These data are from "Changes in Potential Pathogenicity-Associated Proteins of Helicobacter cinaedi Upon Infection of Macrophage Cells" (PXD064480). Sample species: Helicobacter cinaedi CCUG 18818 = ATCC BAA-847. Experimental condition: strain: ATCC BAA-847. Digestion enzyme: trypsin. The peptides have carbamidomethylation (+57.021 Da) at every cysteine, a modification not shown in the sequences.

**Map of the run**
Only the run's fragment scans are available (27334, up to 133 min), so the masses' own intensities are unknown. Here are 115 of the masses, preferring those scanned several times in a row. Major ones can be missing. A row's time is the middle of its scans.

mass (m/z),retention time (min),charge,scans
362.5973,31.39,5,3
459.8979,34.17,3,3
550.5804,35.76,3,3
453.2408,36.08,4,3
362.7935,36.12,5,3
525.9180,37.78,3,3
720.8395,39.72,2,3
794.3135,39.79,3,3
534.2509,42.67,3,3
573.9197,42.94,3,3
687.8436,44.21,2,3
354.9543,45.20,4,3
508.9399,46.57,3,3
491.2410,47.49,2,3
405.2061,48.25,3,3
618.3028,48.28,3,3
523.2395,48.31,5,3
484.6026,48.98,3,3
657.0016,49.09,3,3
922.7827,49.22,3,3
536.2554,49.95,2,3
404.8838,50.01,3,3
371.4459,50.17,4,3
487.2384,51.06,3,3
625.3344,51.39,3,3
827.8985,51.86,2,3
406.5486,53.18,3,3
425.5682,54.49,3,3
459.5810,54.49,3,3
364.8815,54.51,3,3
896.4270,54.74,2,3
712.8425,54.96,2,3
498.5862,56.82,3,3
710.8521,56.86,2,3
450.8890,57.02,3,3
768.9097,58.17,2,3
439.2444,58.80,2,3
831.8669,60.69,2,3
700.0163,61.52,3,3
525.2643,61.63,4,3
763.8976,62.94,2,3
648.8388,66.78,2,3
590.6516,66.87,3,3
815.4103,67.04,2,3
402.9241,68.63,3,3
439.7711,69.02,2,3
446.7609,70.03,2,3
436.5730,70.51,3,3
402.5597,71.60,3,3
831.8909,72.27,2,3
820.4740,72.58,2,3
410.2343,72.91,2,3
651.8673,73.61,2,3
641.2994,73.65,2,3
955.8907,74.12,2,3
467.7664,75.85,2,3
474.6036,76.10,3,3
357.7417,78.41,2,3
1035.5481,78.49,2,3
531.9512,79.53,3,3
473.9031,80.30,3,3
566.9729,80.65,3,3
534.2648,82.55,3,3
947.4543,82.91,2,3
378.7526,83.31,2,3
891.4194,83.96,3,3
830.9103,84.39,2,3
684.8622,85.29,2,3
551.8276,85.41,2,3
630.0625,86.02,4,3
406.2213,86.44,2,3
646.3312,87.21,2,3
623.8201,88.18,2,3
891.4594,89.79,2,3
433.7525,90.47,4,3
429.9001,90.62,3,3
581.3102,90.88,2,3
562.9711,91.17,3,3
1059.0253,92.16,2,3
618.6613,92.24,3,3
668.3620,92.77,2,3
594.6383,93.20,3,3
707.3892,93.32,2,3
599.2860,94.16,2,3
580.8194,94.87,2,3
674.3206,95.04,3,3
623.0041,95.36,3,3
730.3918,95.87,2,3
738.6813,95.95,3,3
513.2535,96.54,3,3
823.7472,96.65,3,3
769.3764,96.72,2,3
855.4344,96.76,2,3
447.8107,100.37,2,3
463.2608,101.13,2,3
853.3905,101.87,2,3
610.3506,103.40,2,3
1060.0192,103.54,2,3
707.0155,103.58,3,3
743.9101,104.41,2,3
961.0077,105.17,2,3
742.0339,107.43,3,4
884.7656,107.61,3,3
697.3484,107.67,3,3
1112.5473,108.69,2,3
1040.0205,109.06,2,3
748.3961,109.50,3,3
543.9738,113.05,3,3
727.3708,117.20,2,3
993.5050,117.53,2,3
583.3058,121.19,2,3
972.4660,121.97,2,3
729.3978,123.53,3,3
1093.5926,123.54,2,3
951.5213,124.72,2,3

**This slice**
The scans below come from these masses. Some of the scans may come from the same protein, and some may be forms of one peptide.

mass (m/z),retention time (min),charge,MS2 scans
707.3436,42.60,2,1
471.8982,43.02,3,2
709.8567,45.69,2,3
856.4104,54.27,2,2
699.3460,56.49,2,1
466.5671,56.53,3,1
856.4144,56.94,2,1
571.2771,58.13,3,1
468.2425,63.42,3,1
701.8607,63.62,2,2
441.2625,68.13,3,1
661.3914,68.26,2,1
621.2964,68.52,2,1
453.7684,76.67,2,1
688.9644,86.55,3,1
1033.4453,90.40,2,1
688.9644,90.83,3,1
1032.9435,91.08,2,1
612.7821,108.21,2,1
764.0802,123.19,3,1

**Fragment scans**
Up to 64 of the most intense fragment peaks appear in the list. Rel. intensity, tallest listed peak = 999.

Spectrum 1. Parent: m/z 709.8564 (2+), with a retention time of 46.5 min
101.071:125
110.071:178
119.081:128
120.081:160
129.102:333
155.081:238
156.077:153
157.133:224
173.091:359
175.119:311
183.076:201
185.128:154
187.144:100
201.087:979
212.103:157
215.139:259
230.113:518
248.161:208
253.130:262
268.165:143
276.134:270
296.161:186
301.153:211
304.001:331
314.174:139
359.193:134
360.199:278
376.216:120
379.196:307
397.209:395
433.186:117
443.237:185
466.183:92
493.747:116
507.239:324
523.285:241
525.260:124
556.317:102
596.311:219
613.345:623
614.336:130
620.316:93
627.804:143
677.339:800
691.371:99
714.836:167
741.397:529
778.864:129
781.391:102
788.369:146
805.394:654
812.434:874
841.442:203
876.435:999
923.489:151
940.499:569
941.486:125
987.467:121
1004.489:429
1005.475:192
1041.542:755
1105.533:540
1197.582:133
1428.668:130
Peaks accounted for:
| m/z | ion |
|---|---|
| 175.119 | y1 +R |
| 360.199 | y3 +GQ |
| 507.239 | y4 +M[Oxidation] |
| 620.316 | y5 +I |
| 677.339 | y6 +G |
| 805.394 | y7 +Q |
| 876.435 | y8 +A |
| 1004.489 | y9 +Q |
| 1105.533 | y10 +T |
| 201.087 | b2 +EA |
| 314.174 | b3 +I |
| 443.237 | y4-CH4SO |
| 556.317 | y5-CH4SO |
| 613.345 | y6-CH4SO |
| 741.397 | y7-CH4SO |
| 788.369 | y7-NH3 |
| 812.434 | y8-CH4SO |
| 940.499 | y9-CH4SO |
| 987.467 | y9-NH3 |
| 1041.542 | y10-CH4SO |
| 183.076 | b2-H2O |
| 296.161 | b3-H2O |
| 397.209 | b4-H2O |
| 525.260 | b5-H2O |
| 596.311 | b6-H2O |
| 781.391 | b8-H2O |
| 173.091 | a2 |
| 157.133 | int. AI-CO |
| 185.128 | int. AI |
| 187.144 | int. IT-CO |
| 212.103 | int. TQ-H2O |
| 215.139 | int. IT |
| 230.113 | int. TQ |
| 301.153 | int. TQA |
| 101.071 | Q immonium |
First choice: EAITQAQGIM[Oxidation]GQR
Confidence: very strong, 99%
Runners-up: none
Protein: Methyltransferase domain protein (HCCG_01102, A0ABN0BAK4)

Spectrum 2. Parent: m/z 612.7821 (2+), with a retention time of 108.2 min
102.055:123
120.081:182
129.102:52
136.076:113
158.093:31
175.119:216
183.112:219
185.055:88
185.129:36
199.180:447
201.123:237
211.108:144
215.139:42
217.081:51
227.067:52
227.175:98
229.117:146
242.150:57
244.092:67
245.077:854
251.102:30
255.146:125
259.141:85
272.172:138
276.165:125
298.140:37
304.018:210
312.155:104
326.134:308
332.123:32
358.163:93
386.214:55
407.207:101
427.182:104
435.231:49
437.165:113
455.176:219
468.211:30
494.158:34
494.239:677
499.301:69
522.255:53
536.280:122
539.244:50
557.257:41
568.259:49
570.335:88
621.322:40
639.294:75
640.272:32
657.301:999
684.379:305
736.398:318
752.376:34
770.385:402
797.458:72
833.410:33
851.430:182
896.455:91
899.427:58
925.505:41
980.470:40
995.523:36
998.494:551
Peaks accounted for:
| m/z | ion |
|---|---|
| 175.119 | y1 +R |
| 276.165 | y2 +T |
| 407.207 | y3 +M |
| 494.239 | y4 +S |
| 657.301 | y5 +Y |
| 770.385 | y6 +L |
| 899.427 | y7 +E |
| 211.108 | b2 +[Gln->pyro-Glu]-QV |
| 326.134 | b3 +D |
| 455.176 | b4 +E |
| 568.259 | b5 +L |
| 158.093 | y1-NH3 |
| 259.141 | y2-NH3 |
| 639.294 | y5-H2O |
| 640.272 | y5-NH3 |
| 752.376 | y6-H2O |
| 437.165 | b4-H2O |
| 183.112 | a2 |
| 298.140 | a3 |
| 427.182 | a4 |
| 251.102 | int. YS |
| 102.055 | E immonium |
| 136.076 | Y immonium |
First choice: [Gln->pyro-Glu]-QVDELYSMTR
Confidence: very strong, 99%
Runners-up: none
Protein: Methyltransferase domain protein (HCCG_01102, A0ABN0BAK4)
Likely co-fragmented peptide: EDLQALQDQINAINPR/3 at m/z 613.32, with b2 245.077, y2 272.172, b3 358.163, y3 386.214, y4 499.301, b5 557.257, y5 570.335, y6 684.379, y7 797.458

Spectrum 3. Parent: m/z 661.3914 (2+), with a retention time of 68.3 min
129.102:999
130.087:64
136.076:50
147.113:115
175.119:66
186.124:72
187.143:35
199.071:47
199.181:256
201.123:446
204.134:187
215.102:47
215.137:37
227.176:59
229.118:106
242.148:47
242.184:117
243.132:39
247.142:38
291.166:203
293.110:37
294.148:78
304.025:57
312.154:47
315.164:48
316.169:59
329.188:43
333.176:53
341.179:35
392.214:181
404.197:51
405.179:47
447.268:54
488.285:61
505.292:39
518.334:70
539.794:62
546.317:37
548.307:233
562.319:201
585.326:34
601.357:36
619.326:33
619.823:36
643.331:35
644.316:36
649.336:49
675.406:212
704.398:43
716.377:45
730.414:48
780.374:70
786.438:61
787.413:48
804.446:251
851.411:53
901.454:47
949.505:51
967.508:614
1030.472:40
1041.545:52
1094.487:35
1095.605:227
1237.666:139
Peaks accounted for:
| m/z | ion |
|---|---|
| 147.113 | y1 +K |
| 204.134 | y2 +G |
| 291.166 | y3 +S |
| 392.214 | y4 +T |
| 562.319 | y6 +GL |
| 675.406 | y7 +L |
| 804.446 | y8 +E |
| 967.508 | y9 +Y |
| 1095.605 | y10 +K |
| 548.307 | y10++ |
| 227.176 | b2 +IL |
| 518.334 | b4 +KY |
| 129.102 | y1-H2O |
| 130.087 | y1-NH3 |
| 186.124 | y2-H2O |
| 786.438 | y8-H2O |
| 787.413 | y8-NH3 |
| 949.505 | y9-H2O |
| 539.794 | y10-NH3++ |
| 199.181 | a2 |
| 187.143 | int. LT-CO |
| 215.137 | int. LT |
| 242.184 | int. LK |
| 243.132 | int. EL |
| 136.076 | Y immonium |
First choice: ILKYELGLTSGK
Confidence: very strong, 99%
Runners-up: none
Protein: Methyltransferase domain protein (HCCG_01102, A0ABN0BAK4)

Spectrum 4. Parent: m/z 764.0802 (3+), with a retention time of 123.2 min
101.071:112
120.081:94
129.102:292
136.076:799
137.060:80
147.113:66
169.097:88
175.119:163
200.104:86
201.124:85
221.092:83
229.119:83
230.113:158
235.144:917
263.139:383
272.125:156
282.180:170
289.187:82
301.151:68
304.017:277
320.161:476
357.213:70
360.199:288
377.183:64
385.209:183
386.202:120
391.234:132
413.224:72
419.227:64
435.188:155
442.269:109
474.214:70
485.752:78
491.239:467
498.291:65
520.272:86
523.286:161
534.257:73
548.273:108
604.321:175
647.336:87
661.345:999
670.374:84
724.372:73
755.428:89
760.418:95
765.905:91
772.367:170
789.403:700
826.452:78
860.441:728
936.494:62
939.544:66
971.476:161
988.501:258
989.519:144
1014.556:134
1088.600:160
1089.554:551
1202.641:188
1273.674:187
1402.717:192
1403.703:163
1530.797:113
Peaks accounted for:
| m/z | ion |
|---|---|
| 175.119 | y1 +R |
| 360.199 | y3 +GQ |
| 491.239 | y4 +M |
| 604.321 | y5 +I |
| 661.345 | y6 +G |
| 789.403 | y7 +Q |
| 860.441 | y8 +A |
| 988.501 | y9 +Q |
| 1089.554 | y10 +T |
| 1202.641 | y11 +I |
| 1273.674 | y12 +A |
| 1402.717 | y13 +E |
| 1530.797 | y14 +K |
| 765.905 | y14++ |
| 936.494 | y17++ +DII |
| 1014.556 | y19++ +GV |
| 263.139 | b2 +VY |
| 320.161 | b3 +G |
| 419.227 | b4 +V |
| 534.257 | b5 +D |
| 647.336 | b6 +I |
| 760.418 | b7 +I |
| 1088.600 | b10 +KEA |
| 474.214 | y4-NH3 |
| 772.367 | y7-NH3 |
| 971.476 | y9-NH3 |
| 235.144 | a2 |
| 391.234 | a4 |
| 200.104 | int. QA |
| 201.124 | int. DI-CO |
| 221.092 | int. YG |
| 229.119 | int. DI |
| 230.113 | int. TQ |
| 272.125 | int. GVD |
| 301.151 | int. TQA |
| 385.209 | int. GVDI |
| 435.188 | int. YGVD |
| 442.269 | int. IKEA |
| 101.071 | Q immonium |
| 136.076 | Y immonium |
First choice: VYGVDIIKEAITQAQGIMGQR
Confidence: very strong, 99%
Runners-up: none
Protein: Methyltransferase domain protein (HCCG_01102, A0ABN0BAK4)

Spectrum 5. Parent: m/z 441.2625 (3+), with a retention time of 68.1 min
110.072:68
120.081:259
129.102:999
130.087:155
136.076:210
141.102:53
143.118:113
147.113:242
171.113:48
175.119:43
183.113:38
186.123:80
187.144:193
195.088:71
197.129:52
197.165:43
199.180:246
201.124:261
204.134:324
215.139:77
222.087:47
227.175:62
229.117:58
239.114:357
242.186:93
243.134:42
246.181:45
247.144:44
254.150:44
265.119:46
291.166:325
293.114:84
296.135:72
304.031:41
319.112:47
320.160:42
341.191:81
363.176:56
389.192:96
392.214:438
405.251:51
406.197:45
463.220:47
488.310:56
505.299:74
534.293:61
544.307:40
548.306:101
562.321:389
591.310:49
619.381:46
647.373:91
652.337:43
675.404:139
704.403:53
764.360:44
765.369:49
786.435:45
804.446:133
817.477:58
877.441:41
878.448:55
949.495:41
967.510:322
The same neutral mass as scan 3, at another charge and at about the same time. Recurring here: that scan's y2, y3, y4, y6, y7, y8, y9 and y10++.
Peaks accounted for:
| m/z | ion |
|---|---|
| 147.113 | y1 +K |
| 204.134 | y2 +G |
| 291.166 | y3 +S |
| 392.214 | y4 +T |
| 505.299 | y5 +L |
| 562.321 | y6 +G |
| 675.404 | y7 +L |
| 804.446 | y8 +E |
| 967.510 | y9 +Y |
| 548.306 | y10++ +K |
| 227.175 | b2 +IL |
| 647.373 | b5 +KYE |
| 817.477 | b7 +LG |
| 129.102 | y1-H2O |
| 130.087 | y1-NH3 |
| 186.123 | y2-H2O |
| 544.307 | y6-H2O |
| 786.435 | y8-H2O |
| 949.495 | y9-H2O |
| 199.180 | a2 |
| 619.381 | a5 |
| 143.118 | int. LG-CO |
| 171.113 | int. LG |
| 187.144 | int. LT-CO |
| 197.129 | int. LT-H2O |
| 215.139 | int. LT |
| 242.186 | int. LK |
| 243.134 | int. EL |
| 265.119 | int. YE-CO |
| 293.114 | int. YE |
| 405.251 | int. LKY |
| 406.197 | int. YEL |
| 463.220 | int. YELG |
| 534.293 | int. LKYE |
| 136.076 | Y immonium |
First choice: ILKYELGLTSGK
Confidence: very strong, 99%
Runners-up: none
Protein: Methyltransferase domain protein (HCCG_01102, A0ABN0BAK4)

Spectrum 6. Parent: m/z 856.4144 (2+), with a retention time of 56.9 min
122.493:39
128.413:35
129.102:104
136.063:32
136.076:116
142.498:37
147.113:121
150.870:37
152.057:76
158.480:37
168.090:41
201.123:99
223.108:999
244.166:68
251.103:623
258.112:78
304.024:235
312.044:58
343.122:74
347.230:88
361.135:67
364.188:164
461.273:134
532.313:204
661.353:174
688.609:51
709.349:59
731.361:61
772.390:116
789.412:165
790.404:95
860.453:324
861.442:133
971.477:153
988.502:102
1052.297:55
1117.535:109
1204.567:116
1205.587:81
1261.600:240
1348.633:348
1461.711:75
Peaks accounted for:
| m/z | ion |
|---|---|
| 147.113 | y1 +K |
| 347.230 | y3 +SL |
| 461.273 | y4 +N |
| 532.313 | y5 +A |
| 661.353 | y6 +E |
| 789.412 | y7 +Q |
| 860.453 | y8 +A |
| 988.502 | y9 +Q |
| 1117.535 | y10 +E |
| 1204.567 | y11 +S |
| 1261.600 | y12 +G |
| 1348.633 | y13 +S |
| 1461.711 | y14 +L |
| 731.361 | y14++ |
| 251.103 | b2 +SY |
| 364.188 | b3 +L |
| 129.102 | y1-H2O |
| 772.390 | y7-NH3 |
| 971.477 | y9-NH3 |
| 223.108 | a2 |
| 201.123 | int. LS |
| 361.135 | int. SGSE |
| 136.076 | Y immonium |
First choice: SYLSGSEQAQEANSLK
Confidence: very strong, 99%
Runners-up: none
Protein: Methyltransferase domain protein (HCCG_01102, A0ABN0BAK4)

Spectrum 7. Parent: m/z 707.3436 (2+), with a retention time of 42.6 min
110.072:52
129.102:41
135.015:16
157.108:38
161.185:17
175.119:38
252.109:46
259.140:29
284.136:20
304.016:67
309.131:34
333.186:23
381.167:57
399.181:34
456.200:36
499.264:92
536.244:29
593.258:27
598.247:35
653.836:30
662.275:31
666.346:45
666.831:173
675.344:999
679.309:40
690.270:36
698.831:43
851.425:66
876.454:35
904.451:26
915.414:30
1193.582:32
Peaks accounted for:
| m/z | ion |
|---|---|
| 175.119 | y1 +R |
| 915.414 | y7 |
| 499.264 | b4 |
| 904.451 | b7 +ELY |
| 157.108 | y1-H2O |
| 259.140 | y2-NH3 |
| 851.425 | y7-CH4SO |
| 1193.582 | y10-CH4SO |
| 876.454 | a7 |
| 675.344 | p-CH4SO++ |
| 698.831 | p-NH3++ |
First choice: RQVDELYSM[Oxidation]TR
Confidence: strong, 90%
Runners-up: none
Protein: Methyltransferase domain protein (HCCG_01102, A0ABN0BAK4)

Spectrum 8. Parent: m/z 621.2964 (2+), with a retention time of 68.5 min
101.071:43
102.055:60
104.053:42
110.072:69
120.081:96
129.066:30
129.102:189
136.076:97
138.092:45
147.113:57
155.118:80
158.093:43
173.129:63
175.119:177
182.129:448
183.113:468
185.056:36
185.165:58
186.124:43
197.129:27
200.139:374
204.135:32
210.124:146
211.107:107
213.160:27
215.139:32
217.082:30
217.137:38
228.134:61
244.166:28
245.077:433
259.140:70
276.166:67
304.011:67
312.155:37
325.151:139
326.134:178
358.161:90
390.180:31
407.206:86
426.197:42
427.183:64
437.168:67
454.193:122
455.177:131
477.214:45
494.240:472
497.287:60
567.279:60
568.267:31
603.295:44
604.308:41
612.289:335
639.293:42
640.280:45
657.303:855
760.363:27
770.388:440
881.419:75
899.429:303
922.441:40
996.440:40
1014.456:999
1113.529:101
Relative to scan 2, this peptide measures about 17.03 Da heavier. Recurring here: that scan's y1, y2, y3, y4, y5, y6 and y7. Shifted by that mass: that scan's b2 to 228.134.
Peaks accounted for:
| m/z | ion |
|---|---|
| 175.119 | y1 +R |
| 276.166 | y2 +T |
| 407.206 | y3 +M |
| 494.240 | y4 +S |
| 657.303 | y5 +Y |
| 770.388 | y6 +L |
| 899.429 | y7 +E |
| 1014.456 | y8 +D |
| 1113.529 | y9 +V |
| 228.134 | b2 +QV |
| 158.093 | y1-NH3 |
| 259.140 | y2-NH3 |
| 390.180 | y3-NH3 |
| 477.214 | y4-NH3 |
| 639.293 | y5-H2O |
| 640.280 | y5-NH3 |
| 881.419 | y7-H2O |
| 996.440 | y8-H2O |
| 210.124 | b2-H2O |
| 211.107 | b2-NH3 |
| 325.151 | b3-H2O |
| 326.134 | b3-NH3 |
| 454.193 | b4-H2O |
| 455.177 | b4-NH3 |
| 567.279 | b5-H2O |
| 568.267 | b5-NH3 |
| 101.071 | a1 |
| 200.139 | a2 |
| 612.289 | p-H2O++ |
| 217.082 | int. DE-CO |
| 245.077 | int. DE |
| 358.161 | int. DEL |
| 102.055 | E immonium |
| 104.053 | M immonium |
| 136.076 | Y immonium |
First choice: QVDELYSMTR
Confidence: very strong, 99%
Runners-up: none
Protein: Methyltransferase domain protein (HCCG_01102, A0ABN0BAK4)

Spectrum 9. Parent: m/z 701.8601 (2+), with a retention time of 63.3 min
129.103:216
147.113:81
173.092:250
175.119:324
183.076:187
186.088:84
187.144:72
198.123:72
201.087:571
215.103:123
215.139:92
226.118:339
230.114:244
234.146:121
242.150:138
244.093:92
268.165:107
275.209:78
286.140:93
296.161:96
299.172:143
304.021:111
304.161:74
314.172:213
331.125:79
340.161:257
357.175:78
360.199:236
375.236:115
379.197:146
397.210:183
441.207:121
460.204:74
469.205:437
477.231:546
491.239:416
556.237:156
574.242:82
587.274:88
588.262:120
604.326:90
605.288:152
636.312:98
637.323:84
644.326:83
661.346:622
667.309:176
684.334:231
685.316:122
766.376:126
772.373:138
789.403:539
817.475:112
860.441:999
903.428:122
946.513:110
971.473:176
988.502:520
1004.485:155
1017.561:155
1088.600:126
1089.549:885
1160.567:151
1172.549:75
Relative to scan 1, this peptide measures about 15.99 Da lighter. Shared peaks include scan 1's b2, b3, y1 and y3. Moved by the same mass: that scan's y4 to 491.239, y5 to 604.326, y6 to 661.346, y7 to 789.403, y8 to 860.441.
Peaks accounted for:
| m/z | ion |
|---|---|
| 175.119 | y1 +R |
| 360.199 | y3 +GQ |
| 491.239 | y4 +M |
| 604.326 | y5 +I |
| 661.346 | y6 +G |
| 789.403 | y7 +Q |
| 860.441 | y8 +A |
| 988.502 | y9 +Q |
| 1089.549 | y10 +T |
| 201.087 | b2 +EA |
| 314.172 | b3 +I |
| 772.373 | y7-NH3 |
| 971.473 | y9-NH3 |
| 183.076 | b2-H2O |
| 296.161 | b3-H2O |
| 397.210 | b4-H2O |
| 173.092 | a2 |
| 186.088 | int. QG |
| 187.144 | int. IT-CO |
| 215.139 | int. IT |
| 230.114 | int. TQ |
| 299.172 | int. QGI |
First choice: EAITQAQGIMGQR
Confidence: very strong, 99%
Runners-up: none
Protein: Methyltransferase domain protein (HCCG_01102, A0ABN0BAK4)

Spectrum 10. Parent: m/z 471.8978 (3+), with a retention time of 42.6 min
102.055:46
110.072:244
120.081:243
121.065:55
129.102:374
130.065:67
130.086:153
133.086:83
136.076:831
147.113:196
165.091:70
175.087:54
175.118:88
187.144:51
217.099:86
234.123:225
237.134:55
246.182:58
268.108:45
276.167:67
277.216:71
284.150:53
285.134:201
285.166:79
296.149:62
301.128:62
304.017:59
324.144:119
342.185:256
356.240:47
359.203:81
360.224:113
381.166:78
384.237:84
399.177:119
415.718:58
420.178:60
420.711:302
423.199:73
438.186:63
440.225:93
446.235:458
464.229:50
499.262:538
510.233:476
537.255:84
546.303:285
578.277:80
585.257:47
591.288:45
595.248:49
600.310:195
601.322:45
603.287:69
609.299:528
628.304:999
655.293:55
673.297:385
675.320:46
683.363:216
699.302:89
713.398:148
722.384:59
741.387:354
Peaks accounted for:
| m/z | ion |
|---|---|
| 175.118 | y1 +R |
| 276.167 | y2 +T |
| 423.199 | y3 +M[Oxidation] |
| 510.233 | y4 +S |
| 673.297 | y5 +Y |
| 285.166 | b2 +RQ |
| 384.237 | b3 +V |
| 499.262 | b4 +D |
| 628.304 | b5 +E |
| 741.387 | b6 +L |
| 359.203 | y3-CH4SO |
| 446.235 | y4-CH4SO |
| 609.299 | y5-CH4SO |
| 722.384 | y6-CH4SO |
| 356.240 | a3 |
| 600.310 | a5 |
| 713.398 | a6 |
| 102.055 | E immonium |
| 136.076 | Y immonium |
First choice: RQVDELYSM[Oxidation]TR
Confidence: very strong, 99%
Runners-up: none
Protein: Methyltransferase domain protein (HCCG_01102, A0ABN0BAK4)

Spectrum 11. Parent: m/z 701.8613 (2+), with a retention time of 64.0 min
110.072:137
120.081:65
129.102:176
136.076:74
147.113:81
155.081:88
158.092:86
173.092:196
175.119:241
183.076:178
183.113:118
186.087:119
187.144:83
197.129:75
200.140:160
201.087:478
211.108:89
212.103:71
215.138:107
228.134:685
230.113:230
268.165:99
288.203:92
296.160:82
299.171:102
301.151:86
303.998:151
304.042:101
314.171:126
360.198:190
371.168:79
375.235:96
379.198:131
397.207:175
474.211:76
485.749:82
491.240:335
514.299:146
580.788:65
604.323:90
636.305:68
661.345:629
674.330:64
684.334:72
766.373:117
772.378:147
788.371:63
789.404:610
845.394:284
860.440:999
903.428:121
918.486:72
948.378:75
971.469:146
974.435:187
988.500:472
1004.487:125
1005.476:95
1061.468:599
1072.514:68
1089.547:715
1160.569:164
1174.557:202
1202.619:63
The same precursor as scan 9. The peaks in common include scan 9's y3, y4, y5, y6, y7, y8, y9 and y10.
Peaks accounted for:
| m/z | ion |
|---|---|
| 175.119 | y1 +R |
| 360.198 | y3 +GQ |
| 491.240 | y4 +M |
| 604.323 | y5 +I |
| 661.345 | y6 +G |
| 789.404 | y7 +Q |
| 860.440 | y8 +A |
| 988.500 | y9 +Q |
| 1089.547 | y10 +T |
| 201.087 | b2 +EA |
| 314.171 | b3 +I |
| 158.092 | y1-NH3 |
| 474.211 | y4-NH3 |
| 772.378 | y7-NH3 |
| 971.469 | y9-NH3 |
| 1072.514 | y10-NH3 |
| 183.076 | b2-H2O |
| 296.160 | b3-H2O |
| 397.207 | b4-H2O |
| 173.092 | a2 |
| 186.087 | int. QG |
| 187.144 | int. IT-CO |
| 197.129 | int. IT-H2O |
| 212.103 | int. TQ-H2O |
| 215.138 | int. IT |
| 230.113 | int. TQ |
| 299.171 | int. QGI |
| 301.151 | int. TQA |
First choice: EAITQAQGIMGQR
Confidence: very strong, 99%
Runners-up: none
Protein: Methyltransferase domain protein (HCCG_01102, A0ABN0BAK4)

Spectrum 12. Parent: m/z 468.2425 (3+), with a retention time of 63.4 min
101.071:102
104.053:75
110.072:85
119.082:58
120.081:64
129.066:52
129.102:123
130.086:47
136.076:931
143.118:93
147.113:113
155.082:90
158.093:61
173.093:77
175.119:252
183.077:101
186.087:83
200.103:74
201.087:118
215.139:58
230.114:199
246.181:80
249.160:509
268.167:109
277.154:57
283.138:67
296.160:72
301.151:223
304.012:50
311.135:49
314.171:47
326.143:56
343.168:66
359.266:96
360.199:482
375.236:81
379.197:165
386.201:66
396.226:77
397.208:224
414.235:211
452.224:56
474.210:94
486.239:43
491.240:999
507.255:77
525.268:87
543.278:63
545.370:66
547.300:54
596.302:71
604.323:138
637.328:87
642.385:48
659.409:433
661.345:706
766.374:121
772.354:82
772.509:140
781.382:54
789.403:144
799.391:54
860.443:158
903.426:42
Same neutral mass as scan 9, in a different charge state and at about the same time. Shared peaks include that scan's b3, y1, y3, y4, y5, y6, y7 and y8.
Peaks accounted for:
| m/z | ion |
|---|---|
| 175.119 | y1 +R |
| 360.199 | y3 +GQ |
| 491.240 | y4 +M |
| 604.323 | y5 +I |
| 661.345 | y6 +G |
| 789.403 | y7 +Q |
| 860.443 | y8 +A |
| 201.087 | b2 +EA |
| 314.171 | b3 +I |
| 543.278 | b5 +TQ |
| 799.391 | b8 +AQG |
| 158.093 | y1-NH3 |
| 474.210 | y4-NH3 |
| 486.239 | y9-NH3++ |
| 183.077 | b2-H2O |
| 296.160 | b3-H2O |
| 397.208 | b4-H2O |
| 525.268 | b5-H2O |
| 596.302 | b6-H2O |
| 781.382 | b8-H2O |
| 173.093 | a2 |
| 186.087 | int. QG |
| 200.103 | int. QA |
| 215.139 | int. IT |
| 230.114 | int. TQ |
| 283.138 | int. TQA-H2O |
| 301.151 | int. TQA |
| 414.235 | int. AITQ |
| 101.071 | Q immonium |
| 104.053 | M immonium |
First choice: EAITQAQGIMGQR
Confidence: very strong, 99%
Runners-up: none
Protein: Methyltransferase domain protein (HCCG_01102, A0ABN0BAK4)

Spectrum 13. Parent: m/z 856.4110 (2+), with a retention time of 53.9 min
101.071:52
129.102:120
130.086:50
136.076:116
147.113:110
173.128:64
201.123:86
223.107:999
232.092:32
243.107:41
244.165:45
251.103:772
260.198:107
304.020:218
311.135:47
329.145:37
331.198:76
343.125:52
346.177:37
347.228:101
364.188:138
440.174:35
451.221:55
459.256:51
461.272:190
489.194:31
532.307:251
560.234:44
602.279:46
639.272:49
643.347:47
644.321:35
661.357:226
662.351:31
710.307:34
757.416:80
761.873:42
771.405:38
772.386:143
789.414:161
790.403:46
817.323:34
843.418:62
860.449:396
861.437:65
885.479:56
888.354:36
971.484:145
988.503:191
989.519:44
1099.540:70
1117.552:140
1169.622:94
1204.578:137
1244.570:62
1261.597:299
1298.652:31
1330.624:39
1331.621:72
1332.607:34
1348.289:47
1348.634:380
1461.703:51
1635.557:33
Same precursor as scan 6, but 3 min earlier. Recurring here: that scan's y7, y8, y9, y10, y11, y12, y13 and y14.
Peaks accounted for:
| m/z | ion |
|---|---|
| 147.113 | y1 +K |
| 260.198 | y2 +L |
| 347.228 | y3 +S |
| 461.272 | y4 +N |
| 532.307 | y5 +A |
| 661.357 | y6 +E |
| 789.414 | y7 +Q |
| 860.449 | y8 +A |
| 988.503 | y9 +Q |
| 1117.552 | y10 +E |
| 1204.578 | y11 +S |
| 1261.597 | y12 +G |
| 1348.634 | y13 +S |
| 1461.703 | y14 +L |
| 251.103 | b2 +SY |
| 364.188 | b3 +L |
| 451.221 | b4 +S |
| 129.102 | y1-H2O |
| 130.086 | y1-NH3 |
| 643.347 | y6-H2O |
| 644.321 | y6-NH3 |
| 771.405 | y7-H2O |
| 772.386 | y7-NH3 |
| 843.418 | y8-NH3 |
| 971.484 | y9-NH3 |
| 1099.540 | y10-H2O |
| 1244.570 | y12-NH3 |
| 1330.624 | y13-H2O |
| 1331.621 | y13-NH3 |
| 346.177 | b3-H2O |
| 223.107 | a2 |
| 173.128 | int. LS-CO |
| 201.123 | int. LS |
| 232.092 | int. SGS |
| 311.135 | int. EQA-H2O |
| 329.145 | int. EQA |
| 101.071 | Q immonium |
| 136.076 | Y immonium |
First choice: SYLSGSEQAQEANSLK
Confidence: very strong, 99%
Runners-up: none
Protein: Methyltransferase domain protein (HCCG_01102, A0ABN0BAK4)

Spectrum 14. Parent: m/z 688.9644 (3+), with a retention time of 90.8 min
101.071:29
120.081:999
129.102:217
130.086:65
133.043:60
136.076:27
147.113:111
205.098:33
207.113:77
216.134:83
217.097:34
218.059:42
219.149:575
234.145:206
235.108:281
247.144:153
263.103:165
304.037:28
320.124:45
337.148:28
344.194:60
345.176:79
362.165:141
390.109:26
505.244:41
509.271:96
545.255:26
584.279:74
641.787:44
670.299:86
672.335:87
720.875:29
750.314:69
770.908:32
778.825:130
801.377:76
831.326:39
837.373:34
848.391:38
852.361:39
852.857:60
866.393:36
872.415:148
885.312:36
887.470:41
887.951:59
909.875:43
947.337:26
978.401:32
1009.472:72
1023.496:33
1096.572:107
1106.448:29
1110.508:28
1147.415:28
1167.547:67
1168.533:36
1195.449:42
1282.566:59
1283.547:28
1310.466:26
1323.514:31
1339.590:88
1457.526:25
Peaks accounted for:
| m/z | ion |
|---|---|
| 147.113 | y1 +K |
| 234.145 | y2 +S |
| 509.271 | y4 +FQ |
| 672.335 | y5 +Y |
| 801.377 | y6 +E |
| 872.415 | y7 +A |
| 1009.472 | y8 +H |
| 505.244 | y8++ |
| 1167.547 | y10 +GT |
| 584.279 | y10++ |
| 1282.566 | y11 +N[Deamidated] |
| 641.787 | y11++ |
| 1339.590 | y12 +G |
| 670.299 | y12++ |
| 750.314 | y13++ +C |
| 778.825 | y14++ +G |
| 852.361 | y15++ +F |
| 909.875 | y16++ +D |
| 247.144 | b2 +VF |
| 129.102 | y1-H2O |
| 130.086 | y1-NH3 |
| 216.134 | y2-H2O |
| 344.194 | y3-H2O |
| 345.176 | y3-NH3 |
| 219.149 | a2 |
| 205.098 | int. FG |
| 218.059 | int. GC |
| 235.108 | int. FD-CO |
| 263.103 | int. FD |
| 320.124 | int. DFG |
| 390.109 | int. GCGN[Deamidated] |
| 101.071 | Q immonium |
| 120.081 | F immonium |
| 133.043 | C(cam) immonium |
| 136.076 | Y immonium |
| 852.857 | y15++ iso1 |
First choice: VFDFGCGN[Deamidated]GTHAEYFQSK
Confidence: very strong, 99%
Runners-up: none
Protein: Methyltransferase domain protein (HCCG_01102, A0ABN0BAK4)

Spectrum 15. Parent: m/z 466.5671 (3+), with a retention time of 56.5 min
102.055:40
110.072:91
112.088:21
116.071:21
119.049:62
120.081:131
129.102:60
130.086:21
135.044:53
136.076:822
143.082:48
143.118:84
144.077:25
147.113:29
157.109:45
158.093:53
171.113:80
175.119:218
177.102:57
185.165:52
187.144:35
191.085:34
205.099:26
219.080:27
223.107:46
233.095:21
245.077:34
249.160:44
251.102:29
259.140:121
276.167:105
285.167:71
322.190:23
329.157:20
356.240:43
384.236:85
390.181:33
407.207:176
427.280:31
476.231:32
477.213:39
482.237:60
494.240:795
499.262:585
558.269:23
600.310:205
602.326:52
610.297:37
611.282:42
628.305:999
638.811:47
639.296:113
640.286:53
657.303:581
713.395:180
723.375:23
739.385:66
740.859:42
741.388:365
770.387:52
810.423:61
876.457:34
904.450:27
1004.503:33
Against scan 10, this peptide measures about 15.99 Da lighter. Recurring here: scan 10's b2, b3, b4, b5, b6, y1 and y2. Moved by the same mass: that scan's y3 to 407.207, y4 to 494.240, y5 to 657.303.
Peaks accounted for:
| m/z | ion |
|---|---|
| 175.119 | y1 +R |
| 276.167 | y2 +T |
| 407.207 | y3 +M |
| 494.240 | y4 +S |
| 657.303 | y5 +Y |
| 329.157 | y5++ |
| 770.387 | y6 +L |
| 285.167 | b2 +RQ |
| 384.236 | b3 +V |
| 499.262 | b4 +D |
| 628.305 | b5 +E |
| 741.388 | b6 +L |
| 904.450 | b7 +Y |
| 157.109 | y1-H2O |
| 158.093 | y1-NH3 |
| 259.140 | y2-NH3 |
| 390.181 | y3-NH3 |
| 476.231 | y4-H2O |
| 477.213 | y4-NH3 |
| 639.296 | y5-H2O |
| 482.237 | b4-NH3 |
| 610.297 | b5-H2O |
| 611.282 | b5-NH3 |
| 723.375 | b6-H2O |
| 356.240 | a3 |
| 600.310 | a5 |
| 713.395 | a6 |
| 876.457 | a7 |
| 191.085 | int. SM-CO |
| 205.099 | int. MT-CO |
| 219.080 | int. SM |
| 223.107 | int. YS-CO |
| 233.095 | int. MT |
| 245.077 | int. DE |
| 251.102 | int. YS |
| 102.055 | E immonium |
| 112.088 | R-NH3 immonium |
| 136.076 | Y immonium |
First choice: RQVDELYSMTR
Confidence: very strong, 99%
Runners-up: none
Protein: Methyltransferase domain protein (HCCG_01102, A0ABN0BAK4)

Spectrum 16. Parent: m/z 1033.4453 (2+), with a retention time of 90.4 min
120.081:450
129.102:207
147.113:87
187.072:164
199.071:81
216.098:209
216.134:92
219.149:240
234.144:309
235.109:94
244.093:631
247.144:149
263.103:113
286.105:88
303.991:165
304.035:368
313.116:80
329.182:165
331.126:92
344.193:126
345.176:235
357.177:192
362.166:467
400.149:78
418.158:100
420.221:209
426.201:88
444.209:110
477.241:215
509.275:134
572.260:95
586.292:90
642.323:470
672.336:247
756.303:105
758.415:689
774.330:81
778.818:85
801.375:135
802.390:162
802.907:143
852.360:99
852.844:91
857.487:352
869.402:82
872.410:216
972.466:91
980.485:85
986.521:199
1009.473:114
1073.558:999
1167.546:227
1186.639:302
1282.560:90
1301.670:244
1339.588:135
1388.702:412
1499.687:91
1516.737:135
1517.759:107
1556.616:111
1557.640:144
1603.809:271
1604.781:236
Peaks accounted for:
| m/z | ion |
|---|---|
| 147.113 | y1 +K |
| 234.144 | y2 +S |
| 509.275 | y4 +FQ |
| 672.336 | y5 +Y |
| 801.375 | y6 +E |
| 872.410 | y7 +A |
| 1009.473 | y8 +H |
| 1167.546 | y10 +GT |
| 1282.560 | y11 +N[Deamidated] |
| 1339.588 | y12 +G |
| 247.144 | b2 +VF |
| 362.166 | b3 +D |
| 1556.616 | b14 |
| 778.818 | b14++ |
| 129.102 | y1-H2O |
| 216.134 | y2-H2O |
| 344.193 | y3-H2O |
| 345.176 | y3-NH3 |
| 219.149 | a2 |
| 331.126 | int. GN[Deamidated]GT |
| 120.081 | F immonium |
First choice: VFDFGCGN[Deamidated]GTHAEYFQSK with an M+1 precursor
Confidence: strong, 90%
Runners-up: none
Protein: Methyltransferase domain protein (HCCG_01102, A0ABN0BAK4)

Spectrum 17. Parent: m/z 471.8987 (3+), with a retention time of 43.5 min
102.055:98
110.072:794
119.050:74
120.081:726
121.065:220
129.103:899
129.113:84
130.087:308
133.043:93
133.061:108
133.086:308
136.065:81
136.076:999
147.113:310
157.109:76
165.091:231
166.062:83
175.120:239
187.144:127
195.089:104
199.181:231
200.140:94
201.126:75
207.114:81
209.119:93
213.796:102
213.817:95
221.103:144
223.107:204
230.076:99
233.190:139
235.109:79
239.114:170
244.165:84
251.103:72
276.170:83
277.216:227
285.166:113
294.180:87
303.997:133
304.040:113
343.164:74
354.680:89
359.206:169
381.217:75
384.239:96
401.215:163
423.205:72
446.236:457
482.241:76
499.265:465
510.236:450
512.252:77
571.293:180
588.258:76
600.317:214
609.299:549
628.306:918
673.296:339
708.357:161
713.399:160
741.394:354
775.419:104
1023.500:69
Same precursor as scan 10. Shared peaks include scan 10's b4, b5, b6, y1, y2, y3, y4 and y5.
Peaks accounted for:
| m/z | ion |
|---|---|
| 175.120 | y1 +R |
| 276.170 | y2 +T |
| 423.205 | y3 +M[Oxidation] |
| 510.236 | y4 +S |
| 673.296 | y5 +Y |
| 285.166 | b2 +RQ |
| 384.239 | b3 +V |
| 499.265 | b4 +D |
| 628.306 | b5 +E |
| 741.394 | b6 +L |
| 157.109 | y1-H2O |
| 359.206 | y3-CH4SO |
| 446.236 | y4-CH4SO |
| 609.299 | y5-CH4SO |
| 482.241 | b4-NH3 |
| 129.113 | a1 |
| 600.317 | a5 |
| 713.399 | a6 |
| 343.164 | int. QVD |
| 102.055 | E immonium |
| 136.076 | Y immonium |
First choice: RQVDELYSM[Oxidation]TR
Confidence: very strong, 99%
Runners-up: none
Protein: Methyltransferase domain protein (HCCG_01102, A0ABN0BAK4)

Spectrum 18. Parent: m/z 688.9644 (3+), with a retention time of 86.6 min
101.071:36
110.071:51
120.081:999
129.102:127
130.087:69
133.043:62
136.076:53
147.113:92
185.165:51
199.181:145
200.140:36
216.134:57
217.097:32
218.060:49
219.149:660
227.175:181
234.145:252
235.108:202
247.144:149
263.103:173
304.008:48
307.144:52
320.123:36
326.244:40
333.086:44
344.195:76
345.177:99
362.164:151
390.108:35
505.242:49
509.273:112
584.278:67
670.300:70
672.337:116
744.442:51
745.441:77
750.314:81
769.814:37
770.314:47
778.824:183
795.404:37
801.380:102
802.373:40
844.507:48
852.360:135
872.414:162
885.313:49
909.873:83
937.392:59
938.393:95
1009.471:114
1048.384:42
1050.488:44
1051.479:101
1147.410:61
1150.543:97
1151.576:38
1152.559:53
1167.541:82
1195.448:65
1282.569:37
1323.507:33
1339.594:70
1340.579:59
Same precursor as scan 14, but 4 min earlier. Shared peaks include scan 14's y8++, y10, y10++, y11, y12, y12++, y13++ and y16++.
Peaks accounted for:
| m/z | ion |
|---|---|
| 147.113 | y1 +K |
| 234.145 | y2 +S |
| 509.273 | y4 +FQ |
| 672.337 | y5 +Y |
| 801.380 | y6 +E |
| 872.414 | y7 +A |
| 1009.471 | y8 +H |
| 505.242 | y8++ |
| 1167.541 | y10 +GT |
| 584.278 | y10++ |
| 1282.569 | y11 +N[Deamidated] |
| 1339.594 | y12 +G |
| 670.300 | y12++ |
| 750.314 | y13++ +C |
| 909.873 | y16++ +DFG |
| 247.144 | b2 +VF |
| 129.102 | y1-H2O |
| 130.087 | y1-NH3 |
| 216.134 | y2-H2O |
| 344.195 | y3-H2O |
| 345.177 | y3-NH3 |
| 770.314 | y14-NH3++ |
| 219.149 | a2 |
| 218.060 | int. GC |
| 235.108 | int. FD-CO |
| 263.103 | int. FD |
| 320.123 | int. DFG |
| 333.086 | int. CGN[Deamidated] |
| 390.108 | int. GCGN[Deamidated] |
| 101.071 | Q immonium |
| 110.071 | H immonium |
| 120.081 | F immonium |
| 133.043 | C(cam) immonium |
| 136.076 | Y immonium |
First choice: VFDFGCGN[Deamidated]GTHAEYFQSK
Confidence: very strong, 99%
Runners-up: none
Protein: Methyltransferase domain protein (HCCG_01102, A0ABN0BAK4)

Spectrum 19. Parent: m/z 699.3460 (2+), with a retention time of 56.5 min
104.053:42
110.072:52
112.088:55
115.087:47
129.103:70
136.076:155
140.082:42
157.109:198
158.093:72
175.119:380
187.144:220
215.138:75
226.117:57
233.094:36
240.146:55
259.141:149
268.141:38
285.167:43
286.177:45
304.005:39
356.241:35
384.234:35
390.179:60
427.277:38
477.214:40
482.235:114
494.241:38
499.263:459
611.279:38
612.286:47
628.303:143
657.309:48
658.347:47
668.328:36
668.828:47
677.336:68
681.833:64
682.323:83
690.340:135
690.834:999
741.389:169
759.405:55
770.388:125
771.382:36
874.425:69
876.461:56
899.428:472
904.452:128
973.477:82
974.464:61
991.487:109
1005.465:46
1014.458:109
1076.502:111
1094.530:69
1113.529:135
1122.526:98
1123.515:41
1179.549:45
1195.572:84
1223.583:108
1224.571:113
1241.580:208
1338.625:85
The same neutral mass as scan 15, at another charge and at about the same time. Recurring here: scan 15's b4, b5, b6, b7, y1, y4, y5 and y6.
Peaks accounted for:
| m/z | ion |
|---|---|
| 175.119 | y1 +R |
| 494.241 | y4 +SMT |
| 657.309 | y5 +Y |
| 770.388 | y6 +L |
| 899.428 | y7 +E |
| 1014.458 | y8 +D |
| 1113.529 | y9 +V |
| 1241.580 | y10 +Q |
| 285.167 | b2 +RQ |
| 384.234 | b3 +V |
| 499.263 | b4 +D |
| 628.303 | b5 +E |
| 741.389 | b6 +L |
| 904.452 | b7 +Y |
| 991.487 | b8 +S |
| 1122.526 | b9 +M |
| 1223.583 | b10 +T |
| 612.286 | b10++ |
| 157.109 | y1-H2O |
| 158.093 | y1-NH3 |
| 259.141 | y2-NH3 |
| 390.179 | y3-NH3 |
| 477.214 | y4-NH3 |
| 1224.571 | y10-NH3 |
| 268.141 | b2-NH3 |
| 482.235 | b4-NH3 |
| 611.279 | b5-NH3 |
| 973.477 | b8-H2O |
| 974.464 | b8-NH3 |
| 356.241 | a3 |
| 876.461 | a7 |
| 1094.530 | a9 |
| 1195.572 | a10 |
| 690.340 | p-H2O++ |
| 690.834 | p-NH3++ |
| 233.094 | int. MT |
| 104.053 | M immonium |
| 112.088 | R-NH3 immonium |
| 136.076 | Y immonium |
First choice: RQVDELYSMTR
Confidence: very strong, 99%
Runners-up: none
Protein: Methyltransferase domain protein (HCCG_01102, A0ABN0BAK4)

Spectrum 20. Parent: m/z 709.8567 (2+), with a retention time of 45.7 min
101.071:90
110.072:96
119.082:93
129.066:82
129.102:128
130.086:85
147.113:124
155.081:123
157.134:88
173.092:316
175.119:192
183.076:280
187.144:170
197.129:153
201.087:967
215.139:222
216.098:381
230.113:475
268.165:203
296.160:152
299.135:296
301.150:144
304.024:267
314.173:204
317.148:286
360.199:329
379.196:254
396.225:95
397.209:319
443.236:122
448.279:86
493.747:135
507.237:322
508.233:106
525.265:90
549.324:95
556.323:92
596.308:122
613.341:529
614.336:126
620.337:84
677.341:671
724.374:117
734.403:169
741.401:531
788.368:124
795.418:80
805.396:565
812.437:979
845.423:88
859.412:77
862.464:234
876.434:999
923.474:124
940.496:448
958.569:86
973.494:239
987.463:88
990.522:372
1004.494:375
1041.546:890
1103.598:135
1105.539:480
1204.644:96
Same precursor as scan 1. Shared peaks include that scan's y1, y3, y4, y6, y7, y8, y9 and y10.
Peaks accounted for:
| m/z | ion |
|---|---|
| 175.119 | y1 +R |
| 360.199 | y3 +GQ |
| 507.237 | y4 +M[Oxidation] |
| 677.341 | y6 +GI |
| 805.396 | y7 +Q |
| 876.434 | y8 +A |
| 1004.494 | y9 +Q |
| 1105.539 | y10 +T |
| 201.087 | b2 +EA |
| 314.173 | b3 +I |
| 443.236 | y4-CH4SO |
| 556.323 | y5-CH4SO |
| 613.341 | y6-CH4SO |
| 741.401 | y7-CH4SO |
| 788.368 | y7-NH3 |
| 812.437 | y8-CH4SO |
| 859.412 | y8-NH3 |
| 940.496 | y9-CH4SO |
| 987.463 | y9-NH3 |
| 1041.546 | y10-CH4SO |
| 183.076 | b2-H2O |
| 296.160 | b3-H2O |
| 397.209 | b4-H2O |
| 525.265 | b5-H2O |
| 596.308 | b6-H2O |
| 173.092 | a2 |
| 187.144 | int. IT-CO |
| 197.129 | int. IT-H2O |
| 215.139 | int. IT |
| 230.113 | int. TQ |
| 301.150 | int. TQA |
| 101.071 | Q immonium |
First choice: EAITQAQGIM[Oxidation]GQR
Confidence: very strong, 99%
Runners-up: none
Protein: Methyltransferase domain protein (HCCG_01102, A0ABN0BAK4)
Likely co-fragmented peptide: TNTIQQNATSTLK/2 at m/z 710.38, with y1 147.113, b2 216.098, b3 317.148, y4 448.279, y5 549.324, y7 734.403, y8 862.464, y9 990.522, y10 1103.598

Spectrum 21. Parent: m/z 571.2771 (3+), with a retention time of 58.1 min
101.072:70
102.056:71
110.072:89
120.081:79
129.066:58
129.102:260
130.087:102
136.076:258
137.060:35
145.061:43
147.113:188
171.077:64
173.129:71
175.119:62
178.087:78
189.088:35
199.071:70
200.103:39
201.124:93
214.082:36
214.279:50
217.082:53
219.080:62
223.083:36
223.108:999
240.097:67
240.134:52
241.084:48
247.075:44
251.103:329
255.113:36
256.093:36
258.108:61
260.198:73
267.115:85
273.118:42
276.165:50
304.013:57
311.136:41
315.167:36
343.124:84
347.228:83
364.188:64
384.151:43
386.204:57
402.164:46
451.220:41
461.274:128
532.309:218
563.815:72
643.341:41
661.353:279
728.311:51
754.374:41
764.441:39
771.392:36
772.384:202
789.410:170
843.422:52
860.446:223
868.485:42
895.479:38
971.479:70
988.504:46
The same neutral mass as scan 13, at another charge, but 4 min later. Recurring here: scan 13's y2, y3, y4, y5, y6, y7, y8 and y9.
Peaks accounted for:
| m/z | ion |
|---|---|
| 147.113 | y1 +K |
| 260.198 | y2 +L |
| 347.228 | y3 +S |
| 461.274 | y4 +N |
| 532.309 | y5 +A |
| 661.353 | y6 +E |
| 789.410 | y7 +Q |
| 860.446 | y8 +A |
| 988.504 | y9 +Q |
| 251.103 | b2 +SY |
| 364.188 | b3 +L |
| 451.220 | b4 +S |
| 129.102 | y1-H2O |
| 130.087 | y1-NH3 |
| 643.341 | y6-H2O |
| 771.392 | y7-H2O |
| 772.384 | y7-NH3 |
| 386.204 | y7-H2O++ |
| 843.422 | y8-NH3 |
| 971.479 | y9-NH3 |
| 223.108 | a2 |
| 145.061 | int. SG |
| 173.129 | int. LS-CO |
| 189.088 | int. SE-CO |
| 199.071 | int. SE-H2O |
| 200.103 | int. QA |
| 201.124 | int. LS |
| 217.082 | int. SE |
| 240.097 | int. EQ-H2O |
| 258.108 | int. EQ |
| 273.118 | int. ANS |
| 315.167 | int. NSL |
| 402.164 | int. GSEQ |
| 101.072 | Q immonium |
| 102.056 | E immonium |
| 136.076 | Y immonium |
First choice: SYLSGSEQAQEANSLK
Confidence: very strong, 99%
Runners-up: none
Protein: Methyltransferase domain protein (HCCG_01102, A0ABN0BAK4)

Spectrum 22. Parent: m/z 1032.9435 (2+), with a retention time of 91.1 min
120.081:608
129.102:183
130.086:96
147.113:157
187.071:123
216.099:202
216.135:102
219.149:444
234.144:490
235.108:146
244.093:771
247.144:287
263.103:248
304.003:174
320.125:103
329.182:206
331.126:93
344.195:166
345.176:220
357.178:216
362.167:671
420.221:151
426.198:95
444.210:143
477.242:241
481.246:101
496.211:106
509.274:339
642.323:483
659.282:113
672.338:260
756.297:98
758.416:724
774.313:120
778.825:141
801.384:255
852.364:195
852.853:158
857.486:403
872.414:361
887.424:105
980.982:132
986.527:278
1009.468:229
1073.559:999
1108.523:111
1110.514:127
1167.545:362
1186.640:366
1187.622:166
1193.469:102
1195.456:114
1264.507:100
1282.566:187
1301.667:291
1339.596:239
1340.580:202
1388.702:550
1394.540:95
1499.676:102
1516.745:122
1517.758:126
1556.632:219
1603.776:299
The same neutral mass as scan 14, at another charge and at about the same time. The peaks in common include scan 14's y6, y7, y8, y10, y11, y12, y14++ and y15++.
Peaks accounted for:
| m/z | ion |
|---|---|
| 147.113 | y1 +K |
| 234.144 | y2 +S |
| 509.274 | y4 +FQ |
| 672.338 | y5 +Y |
| 801.384 | y6 +E |
| 872.414 | y7 +A |
| 1009.468 | y8 +H |
| 1110.514 | y9 +T |
| 1167.545 | y10 +G |
| 1282.566 | y11 +N[Deamidated] |
| 1339.596 | y12 +G |
| 778.825 | y14++ +GC |
| 852.364 | y15++ +F |
| 247.144 | b2 +VF |
| 362.167 | b3 +D |
| 1193.469 | b11 |
| 1264.507 | b12 +A |
| 1556.632 | b14 +EY |
| 129.102 | y1-H2O |
| 130.086 | y1-NH3 |
| 216.135 | y2-H2O |
| 344.195 | y3-H2O |
| 345.176 | y3-NH3 |
| 219.149 | a2 |
| 216.099 | int. QS |
| 235.108 | int. FD-CO |
| 263.103 | int. FD |
| 320.125 | int. DFG |
| 331.126 | int. GN[Deamidated]GT |
| 120.081 | F immonium |
First choice: VFDFGCGN[Deamidated]GTHAEYFQSK
Confidence: very strong, 99%
Runners-up: none
Protein: Methyltransferase domain protein (HCCG_01102, A0ABN0BAK4)

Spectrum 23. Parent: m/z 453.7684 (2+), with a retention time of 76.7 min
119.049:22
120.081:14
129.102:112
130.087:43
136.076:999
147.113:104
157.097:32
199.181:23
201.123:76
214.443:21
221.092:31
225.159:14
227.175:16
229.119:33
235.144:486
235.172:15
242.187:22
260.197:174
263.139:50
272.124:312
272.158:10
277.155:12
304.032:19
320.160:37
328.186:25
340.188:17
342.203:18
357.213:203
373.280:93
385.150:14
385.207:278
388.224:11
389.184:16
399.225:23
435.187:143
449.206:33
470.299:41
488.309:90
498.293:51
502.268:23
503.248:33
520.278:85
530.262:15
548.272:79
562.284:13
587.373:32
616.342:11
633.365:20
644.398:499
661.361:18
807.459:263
Peaks accounted for:
| m/z | ion |
|---|---|
| 147.113 | y1 +K |
| 260.197 | y2 +I |
| 373.280 | y3 +I |
| 488.309 | y4 +D |
| 587.373 | y5 +V |
| 644.398 | y6 +G |
| 807.459 | y7 +Y |
| 263.139 | b2 +VY |
| 320.160 | b3 +G |
| 129.102 | y1-H2O |
| 130.087 | y1-NH3 |
| 242.187 | y2-H2O |
| 470.299 | y4-H2O |
| 235.144 | a2 |
| 157.097 | int. GV |
| 199.181 | int. II-CO |
| 201.123 | int. DI-CO |
| 221.092 | int. YG |
| 227.175 | int. II |
| 229.119 | int. DI |
| 272.124 | int. GVD |
| 328.186 | int. VDI |
| 342.203 | int. DII |
| 385.207 | int. GVDI |
| 435.187 | int. YGVD |
| 136.076 | Y immonium |
First choice: VYGVDIIK
Confidence: very strong, 99%
Runners-up: none
Protein: Methyltransferase domain protein (HCCG_01102, A0ABN0BAK4)

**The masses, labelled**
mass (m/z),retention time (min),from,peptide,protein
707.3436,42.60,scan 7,RQVDELYSM[Oxidation]TR,Methyltransferase domain protein (A0ABN0BAK4)
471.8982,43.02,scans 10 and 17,RQVDELYSM[Oxidation]TR,Methyltransferase domain protein (A0ABN0BAK4)
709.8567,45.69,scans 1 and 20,EAITQAQGIM[Oxidation]GQR,Methyltransferase domain protein (A0ABN0BAK4)
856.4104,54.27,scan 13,SYLSGSEQAQEANSLK,Methyltransferase domain protein (A0ABN0BAK4)
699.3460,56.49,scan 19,RQVDELYSMTR,Methyltransferase domain protein (A0ABN0BAK4)
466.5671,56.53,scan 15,RQVDELYSMTR,Methyltransferase domain protein (A0ABN0BAK4)
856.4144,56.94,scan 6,SYLSGSEQAQEANSLK,Methyltransferase domain protein (A0ABN0BAK4)
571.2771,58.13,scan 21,SYLSGSEQAQEANSLK,Methyltransferase domain protein (A0ABN0BAK4)
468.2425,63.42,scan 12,EAITQAQGIMGQR,Methyltransferase domain protein (A0ABN0BAK4)
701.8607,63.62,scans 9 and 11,EAITQAQGIMGQR,Methyltransferase domain protein (A0ABN0BAK4)
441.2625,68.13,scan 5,ILKYELGLTSGK,Methyltransferase domain protein (A0ABN0BAK4)
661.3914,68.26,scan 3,ILKYELGLTSGK,Methyltransferase domain protein (A0ABN0BAK4)
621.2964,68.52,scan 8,QVDELYSMTR,Methyltransferase domain protein (A0ABN0BAK4)
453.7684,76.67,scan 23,VYGVDIIK,Methyltransferase domain protein (A0ABN0BAK4)
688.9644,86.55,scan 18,VFDFGCGN[Deamidated]GTHAEYFQSK,Methyltransferase domain protein (A0ABN0BAK4)
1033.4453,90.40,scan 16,VFDFGCGN[Deamidated]GTHAEYFQSK with an M+1 precursor,Methyltransferase domain protein (A0ABN0BAK4)
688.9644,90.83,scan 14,VFDFGCGN[Deamidated]GTHAEYFQSK,Methyltransferase domain protein (A0ABN0BAK4)
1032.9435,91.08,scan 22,VFDFGCGN[Deamidated]GTHAEYFQSK,Methyltransferase domain protein (A0ABN0BAK4)
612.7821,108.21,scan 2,[Gln->pyro-Glu]-QVDELYSMTR,Methyltransferase domain protein (A0ABN0BAK4)
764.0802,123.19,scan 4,VYGVDIIKEAITQAQGIMGQR,Methyltransferase domain protein (A0ABN0BAK4)

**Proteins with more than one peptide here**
- Scans 1, 2, 3, 4, 5, 6, 7, 8, 9, 10, 11, 12, 13, 14, 15, 16, 17, 18, 19, 20, 21, 22 and 23: 8 peptides of Methyltransferase domain protein (HCCG_01102, A0ABN0BAK4). These scans cover residues 41-56, 95-124, 128-148 and 185-195 of its 286 residues.